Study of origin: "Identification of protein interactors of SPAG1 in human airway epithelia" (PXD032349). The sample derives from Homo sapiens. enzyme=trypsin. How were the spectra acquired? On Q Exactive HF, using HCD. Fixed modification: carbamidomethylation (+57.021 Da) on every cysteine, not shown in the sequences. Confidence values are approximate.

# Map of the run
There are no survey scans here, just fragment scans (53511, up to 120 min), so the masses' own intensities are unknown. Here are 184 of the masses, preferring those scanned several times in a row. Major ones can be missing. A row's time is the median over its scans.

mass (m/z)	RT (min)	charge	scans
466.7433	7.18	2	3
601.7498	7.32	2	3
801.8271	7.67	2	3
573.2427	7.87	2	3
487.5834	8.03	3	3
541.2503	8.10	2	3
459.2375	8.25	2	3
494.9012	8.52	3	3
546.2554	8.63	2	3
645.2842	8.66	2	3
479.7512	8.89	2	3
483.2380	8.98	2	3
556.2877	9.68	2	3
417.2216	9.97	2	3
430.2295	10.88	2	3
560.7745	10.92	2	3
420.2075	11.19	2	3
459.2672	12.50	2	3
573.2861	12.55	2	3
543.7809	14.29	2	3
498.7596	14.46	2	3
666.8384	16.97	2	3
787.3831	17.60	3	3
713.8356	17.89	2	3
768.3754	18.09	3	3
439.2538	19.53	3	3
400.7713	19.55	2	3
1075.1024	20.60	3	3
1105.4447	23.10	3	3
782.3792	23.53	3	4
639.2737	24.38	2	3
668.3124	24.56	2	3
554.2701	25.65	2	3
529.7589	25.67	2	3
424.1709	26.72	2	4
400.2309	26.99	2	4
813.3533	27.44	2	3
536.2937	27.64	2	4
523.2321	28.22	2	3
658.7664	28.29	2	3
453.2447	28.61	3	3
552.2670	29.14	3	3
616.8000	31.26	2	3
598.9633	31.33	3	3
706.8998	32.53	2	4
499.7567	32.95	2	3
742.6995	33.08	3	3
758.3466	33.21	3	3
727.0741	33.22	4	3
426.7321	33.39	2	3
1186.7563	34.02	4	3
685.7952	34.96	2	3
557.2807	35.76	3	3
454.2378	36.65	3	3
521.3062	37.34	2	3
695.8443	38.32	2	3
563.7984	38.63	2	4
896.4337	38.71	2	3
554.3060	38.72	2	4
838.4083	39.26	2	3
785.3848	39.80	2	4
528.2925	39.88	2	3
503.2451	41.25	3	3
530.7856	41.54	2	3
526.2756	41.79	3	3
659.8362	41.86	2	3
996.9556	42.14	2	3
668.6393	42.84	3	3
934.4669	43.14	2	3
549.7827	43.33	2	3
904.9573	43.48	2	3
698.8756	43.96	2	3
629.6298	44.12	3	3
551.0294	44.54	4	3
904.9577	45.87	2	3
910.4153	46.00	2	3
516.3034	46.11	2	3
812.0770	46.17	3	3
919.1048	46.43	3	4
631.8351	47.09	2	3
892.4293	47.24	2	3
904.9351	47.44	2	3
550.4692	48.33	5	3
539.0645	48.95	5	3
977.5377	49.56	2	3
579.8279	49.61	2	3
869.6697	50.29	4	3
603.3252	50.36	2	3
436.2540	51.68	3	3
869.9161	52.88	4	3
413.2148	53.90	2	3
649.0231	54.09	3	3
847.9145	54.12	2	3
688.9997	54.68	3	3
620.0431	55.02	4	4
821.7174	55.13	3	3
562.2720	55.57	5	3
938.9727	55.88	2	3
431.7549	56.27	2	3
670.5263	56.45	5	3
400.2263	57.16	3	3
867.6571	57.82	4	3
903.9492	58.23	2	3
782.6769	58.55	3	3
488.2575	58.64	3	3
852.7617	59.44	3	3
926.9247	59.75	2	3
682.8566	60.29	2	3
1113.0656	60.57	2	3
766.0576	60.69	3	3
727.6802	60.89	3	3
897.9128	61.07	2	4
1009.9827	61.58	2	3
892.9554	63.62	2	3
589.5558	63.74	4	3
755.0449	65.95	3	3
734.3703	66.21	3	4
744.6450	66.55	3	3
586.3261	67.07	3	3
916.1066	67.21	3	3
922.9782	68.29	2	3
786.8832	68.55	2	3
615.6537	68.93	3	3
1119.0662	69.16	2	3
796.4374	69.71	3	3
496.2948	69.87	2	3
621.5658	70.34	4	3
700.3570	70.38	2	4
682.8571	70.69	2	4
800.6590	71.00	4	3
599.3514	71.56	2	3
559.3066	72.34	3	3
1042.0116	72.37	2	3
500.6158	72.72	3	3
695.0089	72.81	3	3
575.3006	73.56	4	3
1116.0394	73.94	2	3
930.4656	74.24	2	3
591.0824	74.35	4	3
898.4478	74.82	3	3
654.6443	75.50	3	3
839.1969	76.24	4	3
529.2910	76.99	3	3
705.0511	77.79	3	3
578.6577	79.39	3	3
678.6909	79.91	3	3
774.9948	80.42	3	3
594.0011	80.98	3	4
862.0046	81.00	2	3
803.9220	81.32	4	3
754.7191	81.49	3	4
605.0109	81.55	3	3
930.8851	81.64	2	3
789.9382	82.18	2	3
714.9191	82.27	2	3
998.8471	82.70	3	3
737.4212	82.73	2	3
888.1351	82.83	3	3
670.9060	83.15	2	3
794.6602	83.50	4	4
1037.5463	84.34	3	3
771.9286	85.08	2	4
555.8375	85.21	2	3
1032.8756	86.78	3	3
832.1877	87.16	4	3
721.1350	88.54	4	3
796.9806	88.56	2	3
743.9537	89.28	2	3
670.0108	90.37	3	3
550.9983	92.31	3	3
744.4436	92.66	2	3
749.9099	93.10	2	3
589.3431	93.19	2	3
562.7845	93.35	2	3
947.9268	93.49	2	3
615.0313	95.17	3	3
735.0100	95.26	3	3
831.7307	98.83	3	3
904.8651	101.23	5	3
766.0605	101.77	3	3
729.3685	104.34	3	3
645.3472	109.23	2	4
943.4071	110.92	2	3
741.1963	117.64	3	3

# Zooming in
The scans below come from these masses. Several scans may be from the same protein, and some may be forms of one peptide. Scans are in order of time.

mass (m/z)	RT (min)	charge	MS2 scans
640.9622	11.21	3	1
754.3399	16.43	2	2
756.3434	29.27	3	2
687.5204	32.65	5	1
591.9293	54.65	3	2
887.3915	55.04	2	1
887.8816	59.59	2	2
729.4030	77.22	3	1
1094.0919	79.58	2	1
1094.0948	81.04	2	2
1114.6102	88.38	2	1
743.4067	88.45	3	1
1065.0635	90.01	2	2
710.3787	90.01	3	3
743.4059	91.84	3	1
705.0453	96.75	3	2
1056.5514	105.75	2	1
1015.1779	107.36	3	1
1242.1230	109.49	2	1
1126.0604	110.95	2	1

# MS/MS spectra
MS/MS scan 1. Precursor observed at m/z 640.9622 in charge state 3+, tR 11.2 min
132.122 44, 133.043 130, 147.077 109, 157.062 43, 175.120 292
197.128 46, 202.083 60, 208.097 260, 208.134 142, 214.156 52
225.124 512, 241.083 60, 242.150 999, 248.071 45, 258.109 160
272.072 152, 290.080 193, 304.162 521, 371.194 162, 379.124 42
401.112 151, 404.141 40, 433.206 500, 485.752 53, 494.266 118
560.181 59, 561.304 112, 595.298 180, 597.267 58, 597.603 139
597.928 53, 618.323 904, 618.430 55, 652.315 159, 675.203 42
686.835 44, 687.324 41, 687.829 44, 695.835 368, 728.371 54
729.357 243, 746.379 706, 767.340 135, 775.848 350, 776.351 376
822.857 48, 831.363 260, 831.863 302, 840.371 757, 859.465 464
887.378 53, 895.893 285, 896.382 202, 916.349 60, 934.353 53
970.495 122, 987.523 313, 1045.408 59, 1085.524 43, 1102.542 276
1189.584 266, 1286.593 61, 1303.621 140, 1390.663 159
Putative peptide: LQECSNSDQLQGKEER
P(correct): 99%
Other possibilities: -
Source protein: Protein kintoun (DNAAF2, Q9NVR5)
Peak assignments: {"175.120": "y1 +R", "304.162": "y2 +E", "433.206": "y3 +E", "561.304": "y4 +K", "618.323": "y5 +G", "746.379": "y6 +Q", "859.465": "y7 +L", "987.523": "y8 +Q", "494.266": "y8^2", "1102.542": "y9 +D", "1189.584": "y10 +S", "595.298": "y10^2", "1303.621": "y11 +N", "652.315": "y11^2", "1390.663": "y12 +S", "695.835": "y12^2", "775.848": "y13^2 +C", "840.371": "y14^2 +E", "242.150": "b2 +LQ", "371.194": "b3 +E", "934.353": "b8", "728.371": "y6-H2O", "729.357": "y6-NH3", "970.495": "y8-NH3", "485.752": "y8-NH3^2", "1085.524": "y9-NH3", "1286.593": "y11-NH3", "687.324": "y12-NH3^2", "767.340": "y13-NH3^2", "831.363": "y14-H2O^2", "831.863": "y14-NH3^2", "895.893": "y15-NH3^2", "225.124": "b2-NH3", "916.349": "b8-H2O", "214.156": "a2", "202.083": "int SN", "248.071": "int CS", "258.109": "int QE", "272.072": "int EC-H2O", "290.080": "int EC", "404.141": "int SNSD", "133.043": "imm(C(cam))", "687.829": "y12-NH3^2 M+1", "776.351": "y13^2 M+1"}

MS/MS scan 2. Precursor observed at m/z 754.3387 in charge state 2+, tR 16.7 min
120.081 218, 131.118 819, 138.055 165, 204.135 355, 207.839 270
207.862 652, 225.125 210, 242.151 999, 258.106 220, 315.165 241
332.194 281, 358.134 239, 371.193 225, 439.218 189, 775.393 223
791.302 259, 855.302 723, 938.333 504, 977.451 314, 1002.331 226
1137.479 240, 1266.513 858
Compared with scan 1, this peptide measures about 413.20 Da lighter. Recurring here: scan 1's b2 and b3. Shifted by that mass: scan 1's y12 to 977.451 (y9 here).
Putative peptide: LQECSN[+0.9840]SDQLQGK
P(correct): 95%
Other possibilities: -
Source protein: Protein kintoun (DNAAF2, Q9NVR5)
Peak assignments: {"204.135": "y2 +GK", "332.194": "y3 +Q", "775.393": "y7", "977.451": "y9 +SN[+0.9840]", "1137.479": "y10 +C", "1266.513": "y11 +E", "242.151": "b2 +LQ", "371.193": "b3 +E", "315.165": "y3-NH3", "225.125": "b2-NH3", "258.106": "int QE"}

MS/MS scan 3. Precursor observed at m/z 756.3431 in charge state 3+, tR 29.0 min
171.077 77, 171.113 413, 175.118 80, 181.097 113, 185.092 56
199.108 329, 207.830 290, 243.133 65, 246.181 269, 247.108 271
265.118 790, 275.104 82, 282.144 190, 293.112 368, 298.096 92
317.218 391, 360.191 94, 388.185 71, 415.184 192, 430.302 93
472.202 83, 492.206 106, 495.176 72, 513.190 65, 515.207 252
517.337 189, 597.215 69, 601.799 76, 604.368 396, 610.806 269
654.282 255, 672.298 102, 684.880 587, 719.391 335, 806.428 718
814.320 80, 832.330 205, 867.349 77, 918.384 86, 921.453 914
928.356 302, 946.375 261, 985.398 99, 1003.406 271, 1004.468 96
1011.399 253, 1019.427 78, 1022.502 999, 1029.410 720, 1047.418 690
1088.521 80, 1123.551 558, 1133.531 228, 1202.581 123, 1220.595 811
Putative peptide: EYIEHCNTPTTDSDSSIAVK
P(correct): 99%
Other possibilities: -
Source protein: Protein kintoun (DNAAF2, Q9NVR5)
Peak assignments: {"246.181": "y2 +VK", "317.218": "y3 +A", "430.302": "y4 +I", "517.337": "y5 +S", "604.368": "y6 +S", "719.391": "y7 +D", "806.428": "y8 +S", "921.453": "y9 +D", "1022.502": "y10 +T", "1123.551": "y11 +T", "1220.595": "y12 +P", "610.806": "y12^2", "293.112": "b2 +EY", "672.298": "b5 +IEH", "832.330": "b6 +C", "946.375": "b7 +N", "1047.418": "b8 +T", "1202.581": "y12-H2O", "601.799": "y12-H2O^2", "275.104": "b2-H2O", "388.185": "b3-H2O", "654.282": "b5-H2O", "814.320": "b6-H2O", "928.356": "b7-H2O", "1029.410": "b8-H2O", "515.207": "b8-H2O^2", "265.118": "a2", "1019.427": "a8", "171.113": "int AV", "181.097": "int TP-H2O", "199.108": "int TP", "243.133": "int IE", "298.096": "int HC", "415.184": "int PTTD", "513.190": "int HCNT"}

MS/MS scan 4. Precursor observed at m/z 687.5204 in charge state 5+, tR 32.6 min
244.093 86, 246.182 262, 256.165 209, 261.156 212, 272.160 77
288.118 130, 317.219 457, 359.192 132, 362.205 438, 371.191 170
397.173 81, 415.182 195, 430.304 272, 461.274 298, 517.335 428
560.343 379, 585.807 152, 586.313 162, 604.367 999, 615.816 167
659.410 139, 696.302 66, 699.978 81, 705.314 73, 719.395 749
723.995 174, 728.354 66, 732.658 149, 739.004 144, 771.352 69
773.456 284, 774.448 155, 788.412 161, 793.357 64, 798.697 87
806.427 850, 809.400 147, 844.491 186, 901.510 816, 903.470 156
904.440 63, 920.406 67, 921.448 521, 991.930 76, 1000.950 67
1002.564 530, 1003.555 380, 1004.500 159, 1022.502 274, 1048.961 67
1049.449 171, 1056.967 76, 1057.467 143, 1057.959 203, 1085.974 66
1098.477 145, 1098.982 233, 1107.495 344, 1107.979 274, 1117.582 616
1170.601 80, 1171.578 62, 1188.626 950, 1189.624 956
Compared with scan 3, the neutral mass is about 1166.56 Da heavier. The peaks in common include that scan's y3, y4, y5, y6, y7, y8, y9 and y10.
Putative peptide: VNEESHLTEKEYIEHCNTPTTDSDSSIAVK
P(correct): 90%
Other possibilities: -
Source protein: Protein kintoun (DNAAF2, Q9NVR5)
Peak assignments: {"246.182": "y2 +VK", "317.219": "y3 +A", "430.304": "y4 +I", "517.335": "y5 +S", "604.367": "y6 +S", "719.395": "y7 +D", "806.427": "y8 +S", "921.448": "y9 +D", "1022.502": "y10 +T", "696.302": "b6", "1056.967": "b17^2", "1107.495": "b18^2 +T", "788.412": "y8-H2O", "1004.500": "y10-H2O", "1098.982": "b18-NH3^2", "272.160": "int SIA", "359.192": "int TEK", "415.182": "int PTTD", "1057.467": "b17^2 M+1", "1057.959": "b17^2 M+2"}
Another precursor seems to contribute: AIADTGANVVVTGGK (2+), giving b3 256.165, y3 261.156, y4 362.205, b4 371.191, y5 461.274, y6 560.343, y7 659.410, y8 773.456, y9 844.491, y10 901.510, y11 1002.564, y12 1117.582, y13 1188.626

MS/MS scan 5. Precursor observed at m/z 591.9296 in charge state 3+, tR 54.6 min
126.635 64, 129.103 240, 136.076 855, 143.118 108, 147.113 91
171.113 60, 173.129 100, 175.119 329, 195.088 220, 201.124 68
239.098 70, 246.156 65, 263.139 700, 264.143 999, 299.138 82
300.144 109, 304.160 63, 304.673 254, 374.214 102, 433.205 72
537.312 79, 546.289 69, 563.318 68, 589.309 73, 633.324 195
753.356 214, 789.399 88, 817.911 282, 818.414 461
Putative peptide: EWYYGVNNDSLEER
P(correct): 90%
Other possibilities: -
Source protein: Protein kintoun (DNAAF2, Q9NVR5)
Peak assignments: {"175.119": "y1 +R", "304.160": "y2 +E", "433.205": "y3 +E", "546.289": "y4 +L", "633.324": "y5 +S", "136.076": "imm(Y)"}

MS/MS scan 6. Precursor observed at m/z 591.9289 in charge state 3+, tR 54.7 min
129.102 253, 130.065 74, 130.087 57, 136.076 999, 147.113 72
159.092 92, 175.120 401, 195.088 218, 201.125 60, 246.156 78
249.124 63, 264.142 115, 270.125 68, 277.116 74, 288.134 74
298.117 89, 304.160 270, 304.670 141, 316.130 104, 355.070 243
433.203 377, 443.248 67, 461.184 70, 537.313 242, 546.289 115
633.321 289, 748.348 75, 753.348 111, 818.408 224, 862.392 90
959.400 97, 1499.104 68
Same precursor as scan 5 and at about the same time. Recurring here: scan 5's y1, y2, y3, y4 and y5.
Putative peptide: EWYYGVNNDSLEER
P(correct): 99%
Other possibilities: -
Source protein: Protein kintoun (DNAAF2, Q9NVR5)
Peak assignments: {"175.120": "y1 +R", "304.160": "y2 +E", "433.203": "y3 +E", "546.289": "y4 +L", "633.321": "y5 +S", "748.348": "y6 +D", "862.392": "y7 +N", "316.130": "b2 +EW", "959.400": "y8-NH3", "298.117": "b2-H2O", "461.184": "b3-H2O", "288.134": "a2", "201.125": "int SL", "136.076": "imm(Y)", "159.092": "imm(W)"}

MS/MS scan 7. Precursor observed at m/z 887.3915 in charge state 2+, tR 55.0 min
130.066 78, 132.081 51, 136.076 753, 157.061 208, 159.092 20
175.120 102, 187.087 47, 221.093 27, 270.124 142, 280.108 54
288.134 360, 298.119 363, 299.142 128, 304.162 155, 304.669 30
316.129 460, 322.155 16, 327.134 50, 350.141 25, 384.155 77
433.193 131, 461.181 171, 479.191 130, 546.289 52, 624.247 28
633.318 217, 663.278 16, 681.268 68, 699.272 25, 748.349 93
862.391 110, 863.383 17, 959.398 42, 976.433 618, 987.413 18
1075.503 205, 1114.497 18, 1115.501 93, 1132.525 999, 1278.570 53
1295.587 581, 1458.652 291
Same neutral mass as scan 5, in a different charge state and at about the same time. Recurring here: scan 5's y1, y2, y4 and y5.
Putative peptide: EWYYGVNNDSLEER
P(correct): 99%
Other possibilities: -
Source protein: Protein kintoun (DNAAF2, Q9NVR5)
Peak assignments: {"175.120": "y1 +R", "304.162": "y2 +E", "546.289": "y4 +LE", "633.318": "y5 +S", "748.349": "y6 +D", "862.391": "y7 +N", "976.433": "y8 +N", "1075.503": "y9 +V", "1132.525": "y10 +G", "1295.587": "y11 +Y", "1458.652": "y12 +Y", "316.129": "b2 +EW", "479.191": "b3 +Y", "699.272": "b5 +YG", "1115.501": "y10-NH3", "1278.570": "y11-NH3", "298.119": "b2-H2O", "461.181": "b3-H2O", "624.247": "b4-H2O", "681.268": "b5-H2O", "288.134": "a2", "221.093": "int YG", "299.142": "int YY-CO", "327.134": "int YY", "384.155": "int YYG", "136.076": "imm(Y)", "159.092": "imm(W)"}

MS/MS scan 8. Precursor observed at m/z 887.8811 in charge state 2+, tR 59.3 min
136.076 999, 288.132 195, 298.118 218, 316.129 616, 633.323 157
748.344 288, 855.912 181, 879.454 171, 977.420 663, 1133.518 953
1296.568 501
Relative to scan 7, this peptide measures about 0.98 Da heavier. The peaks in common include that scan's b2, y5 and y6. Shifted by that mass: scan 7's y8 to 977.420, y10 to 1133.518, y11 to 1296.568.
Putative peptide: EWYYGVNN[+0.9840]DSLEER
P(correct): 70%
Other possibilities: EWYYGVN[+0.9840]NDSLEER, 20%
Source protein: Protein kintoun (DNAAF2, Q9NVR5)
Peak assignments (top candidate): {"633.323": "y5", "748.344": "y6 +D", "977.420": "y8 +NN[+0.9840]", "1133.518": "y10 +GV", "1296.568": "y11 +Y", "316.129": "b2 +EW", "298.118": "b2-H2O", "288.132": "a2", "136.076": "imm(Y)"}

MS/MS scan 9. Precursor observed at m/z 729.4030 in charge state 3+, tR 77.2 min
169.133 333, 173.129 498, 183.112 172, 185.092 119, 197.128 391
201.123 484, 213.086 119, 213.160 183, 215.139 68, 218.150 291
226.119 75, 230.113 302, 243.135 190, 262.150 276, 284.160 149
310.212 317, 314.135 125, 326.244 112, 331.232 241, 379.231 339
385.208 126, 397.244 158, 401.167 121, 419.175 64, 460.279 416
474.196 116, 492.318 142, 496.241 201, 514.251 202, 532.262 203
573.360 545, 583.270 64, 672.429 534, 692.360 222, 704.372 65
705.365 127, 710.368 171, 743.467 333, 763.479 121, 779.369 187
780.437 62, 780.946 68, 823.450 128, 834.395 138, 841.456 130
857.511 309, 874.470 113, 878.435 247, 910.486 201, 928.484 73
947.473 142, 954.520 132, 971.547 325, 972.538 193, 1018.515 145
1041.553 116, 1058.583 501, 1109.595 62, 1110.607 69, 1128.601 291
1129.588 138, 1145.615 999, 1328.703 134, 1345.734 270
Putative peptide: LSTTEPVISISSNNAVIELAK
P(correct): 99%
Other possibilities: -
Source protein: Protein kintoun (DNAAF2, Q9NVR5)
Peak assignments: {"218.150": "y2 +AK", "331.232": "y3 +L", "460.279": "y4 +E", "573.360": "y5 +I", "672.429": "y6 +V", "743.467": "y7 +A", "857.511": "y8 +N", "971.547": "y9 +N", "1058.583": "y10 +S", "1145.615": "y11 +S", "1345.734": "y13 +SI", "201.123": "b2 +LS", "532.262": "b5 +TTE", "841.456": "b8 +PVI", "928.484": "b9 +S", "1128.601": "b11 +IS", "954.520": "y9-NH3", "1041.553": "y10-NH3", "1328.703": "y13-NH3", "183.112": "b2-H2O", "284.160": "b3-H2O", "385.208": "b4-H2O", "514.251": "b5-H2O", "710.368": "b7-H2O", "823.450": "b8-H2O", "910.486": "b9-H2O", "1110.607": "b11-H2O", "173.129": "a2", "169.133": "int PV-CO", "197.128": "int PV", "213.160": "int VI", "215.139": "int IE-CO", "243.135": "int IE", "310.212": "int PVI", "397.244": "int PVIS", "419.175": "int STTE"}

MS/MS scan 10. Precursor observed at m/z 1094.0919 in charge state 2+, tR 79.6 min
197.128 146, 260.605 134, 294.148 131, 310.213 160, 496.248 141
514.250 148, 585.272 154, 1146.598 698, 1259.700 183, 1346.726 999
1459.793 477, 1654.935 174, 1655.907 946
Putative peptide: LSTTEPVISISSNN[+0.9840]AVIELAK
P(correct): 40%
Other possibilities: LSTTEPVISISSN[+0.9840]NAVIELAK, 40%; other, 20%
Source protein: Protein kintoun (DNAAF2, Q9NVR5), if the peptide is right
Peak assignments (top candidate): {"1146.598": "y11", "1259.700": "y12 +I", "1346.726": "y13 +S", "1459.793": "y14 +I", "1655.907": "y16 +PV", "514.250": "b5-H2O", "197.128": "int PV", "310.213": "int PVI"}

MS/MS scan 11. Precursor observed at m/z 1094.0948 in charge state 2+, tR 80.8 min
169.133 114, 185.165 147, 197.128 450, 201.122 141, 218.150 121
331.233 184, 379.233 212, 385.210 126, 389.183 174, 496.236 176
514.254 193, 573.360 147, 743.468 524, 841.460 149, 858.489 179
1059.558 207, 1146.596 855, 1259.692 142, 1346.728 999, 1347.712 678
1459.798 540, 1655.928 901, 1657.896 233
Against scan 9, the neutral mass is about 0.99 Da heavier. Shared peaks include that scan's b2, b8, y2, y3, y5 and y7. Moved by the same mass: that scan's y8 to 858.489, y10 to 1059.558, y11 to 1146.596, y13 to 1346.728.
Putative peptide: LSTTEPVISISSNN[+0.9840]AVIELAK
P(correct): 95%
Other possibilities: -
Source protein: Protein kintoun (DNAAF2, Q9NVR5)
Peak assignments: {"218.150": "y2 +AK", "331.233": "y3 +L", "573.360": "y5 +IE", "743.468": "y7 +AV", "858.489": "y8 +N[+0.9840]", "1059.558": "y10 +SN", "1146.596": "y11 +S", "1259.692": "y12 +I", "1346.728": "y13 +S", "1459.798": "y14 +I", "1655.928": "y16 +PV", "201.122": "b2 +LS", "841.460": "b8", "385.210": "b4-H2O", "514.254": "b5-H2O", "169.133": "int PV-CO", "197.128": "int PV"}

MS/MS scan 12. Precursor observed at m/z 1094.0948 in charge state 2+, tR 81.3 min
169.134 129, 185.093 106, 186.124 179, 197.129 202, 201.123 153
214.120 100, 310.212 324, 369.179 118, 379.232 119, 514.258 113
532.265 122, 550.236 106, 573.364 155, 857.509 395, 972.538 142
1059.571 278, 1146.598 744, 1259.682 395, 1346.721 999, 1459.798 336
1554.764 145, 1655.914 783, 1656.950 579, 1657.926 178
Same precursor as scan 11. A modification may sit on another residue here, which would move the fragments between the two sites. Recurring here: that scan's b2, y5, y10, y11, y12, y13, y14 and y16.
Putative peptide: LSTTEPVISISSN[+0.9840]NAVIELAK
P(correct): 95%
Other possibilities: -
Source protein: Protein kintoun (DNAAF2, Q9NVR5)
Peak assignments: {"573.364": "y5", "857.509": "y8 +NAV", "972.538": "y9 +N[+0.9840]", "1059.571": "y10 +S", "1146.598": "y11 +S", "1259.682": "y12 +I", "1346.721": "y13 +S", "1459.798": "y14 +I", "1655.914": "y16 +PV", "201.123": "b2 +LS", "532.265": "b5 +TTE", "514.258": "b5-H2O", "169.134": "int PV-CO", "197.129": "int PV", "310.212": "int PVI"}

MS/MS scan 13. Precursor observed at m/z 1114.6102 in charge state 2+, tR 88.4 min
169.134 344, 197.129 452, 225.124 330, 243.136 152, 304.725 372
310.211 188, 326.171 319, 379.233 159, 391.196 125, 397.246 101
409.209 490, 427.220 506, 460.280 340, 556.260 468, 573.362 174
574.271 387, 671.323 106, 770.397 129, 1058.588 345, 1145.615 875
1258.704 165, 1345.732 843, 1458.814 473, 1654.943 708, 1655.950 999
Against scan 9, the neutral mass is about 42.02 Da heavier. Shared peaks include scan 9's y4, y5, y10, y11 and y13. Shifted by that mass: that scan's b2 to 243.136, b5 to 574.271.
Putative peptide: [+42.0106]-LSTTEPVISISSNNAVIELAK
P(correct): 85%
Other possibilities: other, 15%
Source protein: Protein kintoun (DNAAF2, Q9NVR5)
Peak assignments: {"460.280": "y4", "573.362": "y5 +I", "1058.588": "y10", "1145.615": "y11 +S", "1258.704": "y12 +I", "1345.732": "y13 +S", "1458.814": "y14 +I", "1654.943": "y16 +PV", "243.136": "b2 +[+42.0106]-LS", "574.271": "b5 +TTE", "671.323": "b6 +P", "770.397": "b7 +V", "225.124": "b2-H2O", "326.171": "b3-H2O", "427.220": "b4-H2O", "556.260": "b5-H2O", "169.134": "int PV-CO", "197.129": "int PV", "310.211": "int PVI", "397.246": "int PVIS", "1655.950": "y16 M+1"}

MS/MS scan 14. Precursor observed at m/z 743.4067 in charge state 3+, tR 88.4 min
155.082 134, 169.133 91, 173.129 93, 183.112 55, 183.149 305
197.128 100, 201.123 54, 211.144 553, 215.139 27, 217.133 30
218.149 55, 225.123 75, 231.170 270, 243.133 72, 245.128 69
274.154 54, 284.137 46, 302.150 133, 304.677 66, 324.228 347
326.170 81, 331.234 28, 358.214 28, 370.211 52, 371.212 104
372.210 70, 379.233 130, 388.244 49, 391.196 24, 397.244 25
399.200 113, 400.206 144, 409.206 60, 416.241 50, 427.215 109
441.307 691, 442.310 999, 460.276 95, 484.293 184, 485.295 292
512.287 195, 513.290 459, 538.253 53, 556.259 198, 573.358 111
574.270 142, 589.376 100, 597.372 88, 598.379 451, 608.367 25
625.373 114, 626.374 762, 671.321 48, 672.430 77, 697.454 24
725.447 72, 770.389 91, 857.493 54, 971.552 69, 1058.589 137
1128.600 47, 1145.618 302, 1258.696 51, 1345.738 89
Same neutral mass as scan 13, at another charge and at about the same time. Shared peaks include that scan's b6, b7, y4, y5, y10, y11, y12 and y13.
Putative peptide: [+42.0106]-LSTTEPVISISSNNAVIELAK
P(correct): 90%
Other possibilities: -
Source protein: Protein kintoun (DNAAF2, Q9NVR5)
Peak assignments: {"218.149": "y2 +AK", "331.234": "y3 +L", "460.276": "y4 +E", "573.358": "y5 +I", "672.430": "y6 +V", "857.493": "y8 +NA", "971.552": "y9 +N", "1058.589": "y10 +S", "1145.618": "y11 +S", "1258.696": "y12 +I", "1345.738": "y13 +S", "243.133": "b2 +[+42.0106]-LS", "574.270": "b5 +TTE", "671.321": "b6 +P", "770.389": "b7 +V", "201.123": "y2-NH3", "725.447": "y7-H2O", "1128.600": "y11-NH3", "225.123": "b2-H2O", "326.170": "b3-H2O", "427.215": "b4-H2O", "556.259": "b5-H2O", "215.139": "a2", "397.244": "int PVIS", "399.200": "int NNAV"}

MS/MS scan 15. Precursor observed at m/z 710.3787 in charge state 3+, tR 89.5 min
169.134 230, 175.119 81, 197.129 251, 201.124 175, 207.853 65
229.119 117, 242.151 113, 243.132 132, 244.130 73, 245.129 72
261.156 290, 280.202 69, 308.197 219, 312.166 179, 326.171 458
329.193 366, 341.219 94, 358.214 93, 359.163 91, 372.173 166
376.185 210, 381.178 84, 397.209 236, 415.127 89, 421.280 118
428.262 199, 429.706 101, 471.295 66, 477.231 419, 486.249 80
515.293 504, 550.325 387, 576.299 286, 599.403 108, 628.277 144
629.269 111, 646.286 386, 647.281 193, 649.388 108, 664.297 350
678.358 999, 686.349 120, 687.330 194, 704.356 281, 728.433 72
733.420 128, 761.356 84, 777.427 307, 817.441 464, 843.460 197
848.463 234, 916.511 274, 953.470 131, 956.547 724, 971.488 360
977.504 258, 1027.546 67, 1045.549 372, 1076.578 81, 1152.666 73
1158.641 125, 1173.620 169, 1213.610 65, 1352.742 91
Putative peptide: QSM[+15.9949]SLTPPLIEVLQVTDNK
P(correct): 99%
Other possibilities: -
Source protein: Protein kintoun (DNAAF2, Q9NVR5)
Peak assignments: {"261.156": "y2 +NK", "376.185": "y3 +D", "477.231": "y4 +T", "576.299": "y5 +V", "704.356": "y6 +Q", "817.441": "y7 +L", "916.511": "y8 +V", "1045.549": "y9 +E", "1158.641": "y10 +I", "733.420": "y13^2 +PPL", "664.297": "b6", "761.356": "b7 +P", "971.488": "b9 +PL", "1213.610": "b11 +IE", "244.130": "y2-NH3", "359.163": "y3-NH3", "686.349": "y6-H2O", "687.330": "y6-NH3", "1027.546": "y9-H2O", "646.286": "b6-H2O", "647.281": "b6-NH3", "953.470": "b9-H2O", "308.197": "int PPL", "341.219": "int VLQ", "421.280": "int PPLI", "550.325": "int PPLIE", "649.388": "int PPLIEV"}
Another precursor seems to contribute: DLEKPFLLPVEAVYSVPGR (3+), giving y1 175.119, b2 229.119, y3 329.193, y4 428.262, y5 515.293, y6 678.358, y7 777.427, b7 843.460, y8 848.463, b8 956.547, y9 977.504, y10 1076.578, b10 1152.666, y11 1173.620, b12 1352.742

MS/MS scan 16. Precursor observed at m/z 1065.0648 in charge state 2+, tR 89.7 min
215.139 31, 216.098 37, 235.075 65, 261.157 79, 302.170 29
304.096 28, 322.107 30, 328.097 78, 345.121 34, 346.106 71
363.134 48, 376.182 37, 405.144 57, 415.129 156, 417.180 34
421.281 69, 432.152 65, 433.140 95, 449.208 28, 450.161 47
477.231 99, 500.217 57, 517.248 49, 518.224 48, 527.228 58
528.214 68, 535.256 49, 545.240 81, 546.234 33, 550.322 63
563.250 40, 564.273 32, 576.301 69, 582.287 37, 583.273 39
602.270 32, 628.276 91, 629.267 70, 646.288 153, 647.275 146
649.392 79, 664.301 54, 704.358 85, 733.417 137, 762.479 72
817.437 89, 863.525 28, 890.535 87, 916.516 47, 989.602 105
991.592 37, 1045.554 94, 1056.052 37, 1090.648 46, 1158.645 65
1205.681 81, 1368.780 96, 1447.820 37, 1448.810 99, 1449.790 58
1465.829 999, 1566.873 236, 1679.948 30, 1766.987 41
Same neutral mass as scan 15, in a different charge state and at about the same time. Shared peaks include scan 15's y4, y5, y6, y7, y8, y9, y10 and y13^2.
Putative peptide: QSM[+15.9949]SLTPPLIEVLQVTDNK
P(correct): 99%
Other possibilities: -
Source protein: Protein kintoun (DNAAF2, Q9NVR5)
Peak assignments: {"261.157": "y2 +NK", "376.182": "y3 +D", "477.231": "y4 +T", "576.301": "y5 +V", "704.358": "y6 +Q", "817.437": "y7 +L", "916.516": "y8 +V", "1045.554": "y9 +E", "1158.645": "y10 +I", "1368.780": "y12 +PL", "1465.829": "y13 +P", "733.417": "y13^2", "1566.873": "y14 +T", "1679.948": "y15 +L", "1766.987": "y16 +S", "216.098": "b2 +QS", "363.134": "b3 +M[+15.9949]", "450.161": "b4 +S", "563.250": "b5 +L", "664.301": "b6 +T", "1447.820": "y13-H2O", "1448.810": "y13-NH3", "345.121": "b3-H2O", "346.106": "b3-NH3", "432.152": "b4-H2O", "433.140": "b4-NH3", "545.240": "b5-H2O", "646.288": "b6-H2O", "647.275": "b6-NH3", "535.256": "a5", "1056.052": "precursor-H2O^2", "215.139": "int LT", "235.075": "int SM[+15.9949]", "302.170": "int SLT", "304.096": "int SM[+15.9949]S-H2O", "322.107": "int SM[+15.9949]S", "421.281": "int PPLI", "449.208": "int M[+15.9949]SLT", "550.322": "int PPLIE", "649.392": "int PPLIEV"}

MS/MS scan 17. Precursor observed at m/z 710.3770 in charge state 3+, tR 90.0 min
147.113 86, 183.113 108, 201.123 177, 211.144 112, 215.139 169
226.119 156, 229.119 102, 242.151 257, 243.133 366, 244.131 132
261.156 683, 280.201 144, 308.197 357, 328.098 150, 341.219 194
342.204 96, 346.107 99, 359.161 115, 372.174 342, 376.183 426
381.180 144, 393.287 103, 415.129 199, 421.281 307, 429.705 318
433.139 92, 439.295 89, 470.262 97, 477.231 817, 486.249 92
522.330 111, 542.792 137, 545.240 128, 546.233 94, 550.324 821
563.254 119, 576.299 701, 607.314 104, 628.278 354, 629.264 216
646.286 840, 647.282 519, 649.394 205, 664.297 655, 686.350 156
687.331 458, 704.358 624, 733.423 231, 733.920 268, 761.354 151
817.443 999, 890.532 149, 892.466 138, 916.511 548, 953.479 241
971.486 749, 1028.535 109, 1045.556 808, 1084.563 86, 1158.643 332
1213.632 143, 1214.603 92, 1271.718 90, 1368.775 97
The same precursor as scan 15. The peaks in common include that scan's y4, y5, y6, y7, y8, y9, y10 and y13^2.
Putative peptide: QSM[+15.9949]SLTPPLIEVLQVTDNK
P(correct): 99%
Other possibilities: -
Source protein: Protein kintoun (DNAAF2, Q9NVR5)
Peak assignments: {"147.113": "y1 +K", "261.156": "y2 +N", "376.183": "y3 +D", "477.231": "y4 +T", "576.299": "y5 +V", "704.358": "y6 +Q", "817.443": "y7 +L", "916.511": "y8 +V", "1045.556": "y9 +E", "1158.643": "y10 +I", "1271.718": "y11 +L", "1368.775": "y12 +P", "733.423": "y13^2 +P", "563.254": "b5", "664.297": "b6 +T", "761.354": "b7 +P", "971.486": "b9 +PL", "1084.563": "b10 +I", "244.131": "y2-NH3", "686.350": "y6-H2O", "687.331": "y6-NH3", "1028.535": "y9-NH3", "346.107": "b3-NH3", "433.139": "b4-NH3", "545.240": "b5-H2O", "646.286": "b6-H2O", "953.479": "b9-H2O", "183.113": "int SL-H2O", "201.123": "int SL", "211.144": "int PL", "215.139": "int LT", "229.119": "int EV", "242.151": "int LQ", "243.133": "int IE", "308.197": "int PPL", "341.219": "int VLQ", "342.204": "int IEV", "421.281": "int PPLI", "470.262": "int EVLQ", "550.324": "int PPLIE", "649.394": "int PPLIEV", "733.920": "y13^2 M+1"}

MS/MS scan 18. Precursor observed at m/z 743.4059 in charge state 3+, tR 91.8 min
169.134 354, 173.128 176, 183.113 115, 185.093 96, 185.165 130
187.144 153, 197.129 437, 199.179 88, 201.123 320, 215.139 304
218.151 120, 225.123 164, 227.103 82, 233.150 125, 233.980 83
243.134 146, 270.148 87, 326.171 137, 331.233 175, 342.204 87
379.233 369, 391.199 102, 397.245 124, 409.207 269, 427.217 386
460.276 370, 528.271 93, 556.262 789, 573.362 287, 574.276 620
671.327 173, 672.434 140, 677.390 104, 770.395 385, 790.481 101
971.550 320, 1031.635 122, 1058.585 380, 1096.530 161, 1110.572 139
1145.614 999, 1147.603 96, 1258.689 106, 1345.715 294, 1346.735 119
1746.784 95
Same precursor as scan 14, but 3 min later. Shared peaks include that scan's y4, y5, y6, y9, y10, y11, y12 and y13.
Putative peptide: [+42.0106]-LSTTEPVISISSNNAVIELAK
P(correct): 90%
Other possibilities: -
Source protein: Protein kintoun (DNAAF2, Q9NVR5)
Peak assignments: {"218.151": "y2 +AK", "331.233": "y3 +L", "460.276": "y4 +E", "573.362": "y5 +I", "672.434": "y6 +V", "971.550": "y9 +NNA", "1058.585": "y10 +S", "1145.614": "y11 +S", "1258.689": "y12 +I", "1345.715": "y13 +S", "243.134": "b2 +[+42.0106]-LS", "574.276": "b5 +TTE", "671.327": "b6 +P", "770.395": "b7 +V", "201.123": "y2-NH3", "225.123": "b2-H2O", "326.171": "b3-H2O", "427.217": "b4-H2O", "556.262": "b5-H2O", "215.139": "a2", "169.134": "int PV-CO", "197.129": "int PV", "227.103": "int EP", "342.204": "int VIE", "397.245": "int PVIS"}

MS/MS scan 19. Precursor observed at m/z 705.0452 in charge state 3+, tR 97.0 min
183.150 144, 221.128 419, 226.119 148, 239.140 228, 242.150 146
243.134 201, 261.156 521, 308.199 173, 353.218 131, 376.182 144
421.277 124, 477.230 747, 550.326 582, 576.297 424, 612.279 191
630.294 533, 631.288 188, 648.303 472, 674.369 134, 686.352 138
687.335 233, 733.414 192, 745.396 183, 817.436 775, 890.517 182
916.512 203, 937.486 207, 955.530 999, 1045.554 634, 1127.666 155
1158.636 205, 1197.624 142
Relative to scan 17, the neutral mass is about 16.00 Da lighter. The peaks in common include scan 17's y3, y4, y5, y7, y8, y9, y10 and y13^2. Moved by the same mass: scan 17's b6 to 648.303.
Putative peptide: QSMSLTPPLIEVLQVTDNK
P(correct): 99%
Other possibilities: -
Source protein: Protein kintoun (DNAAF2, Q9NVR5)
Peak assignments: {"261.156": "y2 +NK", "376.182": "y3 +D", "477.230": "y4 +T", "576.297": "y5 +V", "817.436": "y7 +LQ", "916.512": "y8 +V", "1045.554": "y9 +E", "1158.636": "y10 +I", "733.414": "y13^2 +PPL", "648.303": "b6", "1197.624": "b11", "686.352": "y6-H2O", "687.335": "y6-NH3", "630.294": "b6-H2O", "937.486": "b9-H2O", "242.150": "int LQ", "243.134": "int IE", "308.199": "int PPL", "421.277": "int PPLI", "550.326": "int PPLIE"}

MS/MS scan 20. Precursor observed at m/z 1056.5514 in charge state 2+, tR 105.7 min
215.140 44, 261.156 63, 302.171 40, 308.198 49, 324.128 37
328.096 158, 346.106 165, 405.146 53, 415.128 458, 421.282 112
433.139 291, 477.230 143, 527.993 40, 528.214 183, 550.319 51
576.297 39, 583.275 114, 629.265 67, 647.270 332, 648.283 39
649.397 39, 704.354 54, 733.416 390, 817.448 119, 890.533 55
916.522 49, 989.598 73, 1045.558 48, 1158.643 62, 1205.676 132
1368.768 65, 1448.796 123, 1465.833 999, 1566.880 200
Relative to scan 17, this peptide measures about 17.02 Da lighter. The peaks in common include scan 17's y5, y6, y7, y8, y9, y10, y12 and y13^2. Shifted by that mass: scan 17's b6 to 647.270.
Putative peptide: [-17.0265]-QSM[+15.9949]SLTPPLIEVLQVTDNK
P(correct): 99%
Other possibilities: -
Source protein: Protein kintoun (DNAAF2, Q9NVR5)
Peak assignments: {"261.156": "y2 +NK", "477.230": "y4 +TD", "576.297": "y5 +V", "704.354": "y6 +Q", "817.448": "y7 +L", "916.522": "y8 +V", "1045.558": "y9 +E", "1158.643": "y10 +I", "1368.768": "y12 +PL", "1465.833": "y13 +P", "733.416": "y13^2", "1566.880": "y14 +T", "346.106": "b3 +[-17.0265]-QSM[+15.9949]", "433.139": "b4 +S", "647.270": "b6 +LT", "1448.796": "y13-NH3", "328.096": "b3-H2O", "415.128": "b4-H2O", "528.214": "b5-H2O", "583.275": "b6-CH4SO", "629.265": "b6-H2O", "405.146": "a4", "215.140": "int LT", "302.171": "int SLT", "308.198": "int PPL", "421.282": "int PPLI", "649.397": "int PPLIEV"}

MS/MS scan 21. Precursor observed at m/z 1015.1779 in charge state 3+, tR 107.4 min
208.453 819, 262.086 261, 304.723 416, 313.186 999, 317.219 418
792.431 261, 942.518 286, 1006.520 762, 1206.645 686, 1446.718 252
Putative peptide: ALQIDSFGLVTCFQQESLDVSQM[+15.9949]ILGK
P(correct): 60%
Other possibilities: other, 40%
Source protein: Protein kintoun (DNAAF2, Q9NVR5), if the peptide is right
Peak assignments: {"317.219": "y3 +LGK", "792.431": "y7", "1006.520": "y9 +DV", "1206.645": "y11 +SL", "313.186": "b3 +ALQ", "1446.718": "y13-NH3", "262.086": "int TC"}

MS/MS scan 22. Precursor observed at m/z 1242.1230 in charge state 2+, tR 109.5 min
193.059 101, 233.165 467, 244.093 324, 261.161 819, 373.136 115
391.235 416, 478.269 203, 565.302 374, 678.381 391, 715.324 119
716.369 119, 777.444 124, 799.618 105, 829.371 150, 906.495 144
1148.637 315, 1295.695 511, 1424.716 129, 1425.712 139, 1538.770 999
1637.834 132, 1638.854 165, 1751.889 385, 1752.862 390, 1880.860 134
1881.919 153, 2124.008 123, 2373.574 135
Putative peptide: LFVNEENVNEFLEEVLSSPFK
P(correct): 99%
Other possibilities: -
Source protein: Protein kintoun (DNAAF2, Q9NVR5)
Peak assignments: {"391.235": "y3 +PFK", "478.269": "y4 +S", "565.302": "y5 +S", "678.381": "y6 +L", "777.444": "y7 +V", "906.495": "y8 +E", "1148.637": "y10 +LE", "1295.695": "y11 +F", "1424.716": "y12 +E", "1538.770": "y13 +N", "1637.834": "y14 +V", "1751.889": "y15 +N", "2124.008": "y18 +NEE", "261.161": "b2 +LF", "715.324": "b6-NH3", "829.371": "b7-NH3", "233.165": "a2", "244.093": "int NE", "373.136": "int NEE", "1425.712": "y12 M+1"}

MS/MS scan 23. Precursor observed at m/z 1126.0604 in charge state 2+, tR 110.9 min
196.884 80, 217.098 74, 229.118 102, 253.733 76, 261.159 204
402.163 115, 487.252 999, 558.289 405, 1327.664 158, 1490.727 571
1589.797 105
Putative peptide: FSAQDLVYSFFLQFAPENK
P(correct): 90%
Other possibilities: -
Source protein: Protein kintoun (DNAAF2, Q9NVR5)
Peak assignments: {"261.159": "y2 +NK", "487.252": "y4 +PE", "558.289": "y5 +A", "1327.664": "y11", "1490.727": "y12 +Y", "1589.797": "y13 +V", "217.098": "b2-H2O", "229.118": "int DL", "402.163": "int SAQD"}

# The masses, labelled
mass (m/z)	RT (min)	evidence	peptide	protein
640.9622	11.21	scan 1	LQECSNSDQLQGKEER	DNAAF2
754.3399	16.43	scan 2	LQECSN[+0.9840]SDQLQGK	DNAAF2
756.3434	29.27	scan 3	EYIEHCNTPTTDSDSSIAVK	DNAAF2
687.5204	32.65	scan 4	VNEESHLTEKEYIEHCNTPTTDSDSSIAVK	DNAAF2
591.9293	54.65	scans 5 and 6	EWYYGVNNDSLEER	DNAAF2
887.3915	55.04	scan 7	EWYYGVNNDSLEER	DNAAF2
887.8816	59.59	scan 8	EWYYGVNN[+0.9840]DSLEER (site uncertain)	DNAAF2
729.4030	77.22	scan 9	LSTTEPVISISSNNAVIELAK	DNAAF2
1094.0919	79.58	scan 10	LSTTEPVISISSNN[+0.9840]AVIELAK (only a guess)	DNAAF2, if the peptide is right
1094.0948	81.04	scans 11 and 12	LSTTEPVISISSNN[+0.9840]AVIELAK	DNAAF2
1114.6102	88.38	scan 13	[+42.0106]-LSTTEPVISISSNNAVIELAK	DNAAF2
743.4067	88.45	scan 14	[+42.0106]-LSTTEPVISISSNNAVIELAK	DNAAF2
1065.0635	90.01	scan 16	QSM[+15.9949]SLTPPLIEVLQVTDNK	DNAAF2
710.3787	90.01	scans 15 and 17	QSM[+15.9949]SLTPPLIEVLQVTDNK	DNAAF2
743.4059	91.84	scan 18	[+42.0106]-LSTTEPVISISSNNAVIELAK	DNAAF2
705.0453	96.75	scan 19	QSMSLTPPLIEVLQVTDNK	DNAAF2
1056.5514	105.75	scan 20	[-17.0265]-QSM[+15.9949]SLTPPLIEVLQVTDNK	DNAAF2
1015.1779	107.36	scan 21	ALQIDSFGLVTCFQQESLDVSQM[+15.9949]ILGK (uncertain)	DNAAF2, if the peptide is right
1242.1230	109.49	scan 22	LFVNEENVNEFLEEVLSSPFK	DNAAF2
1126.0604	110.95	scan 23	FSAQDLVYSFFLQFAPENK	DNAAF2

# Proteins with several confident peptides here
- Scans 1, 2, 3, 4, 5, 6, 7, 8, 9, 11, 12, 13, 14, 15, 16, 17, 18, 19, 20, 22 and 23: 9 peptides of Protein kintoun (DNAAF2, Q9NVR5). These scans cover residues 561-600, 610-663 and 670-715 of its 837 residues. Scans 10 and 21 may belong here too.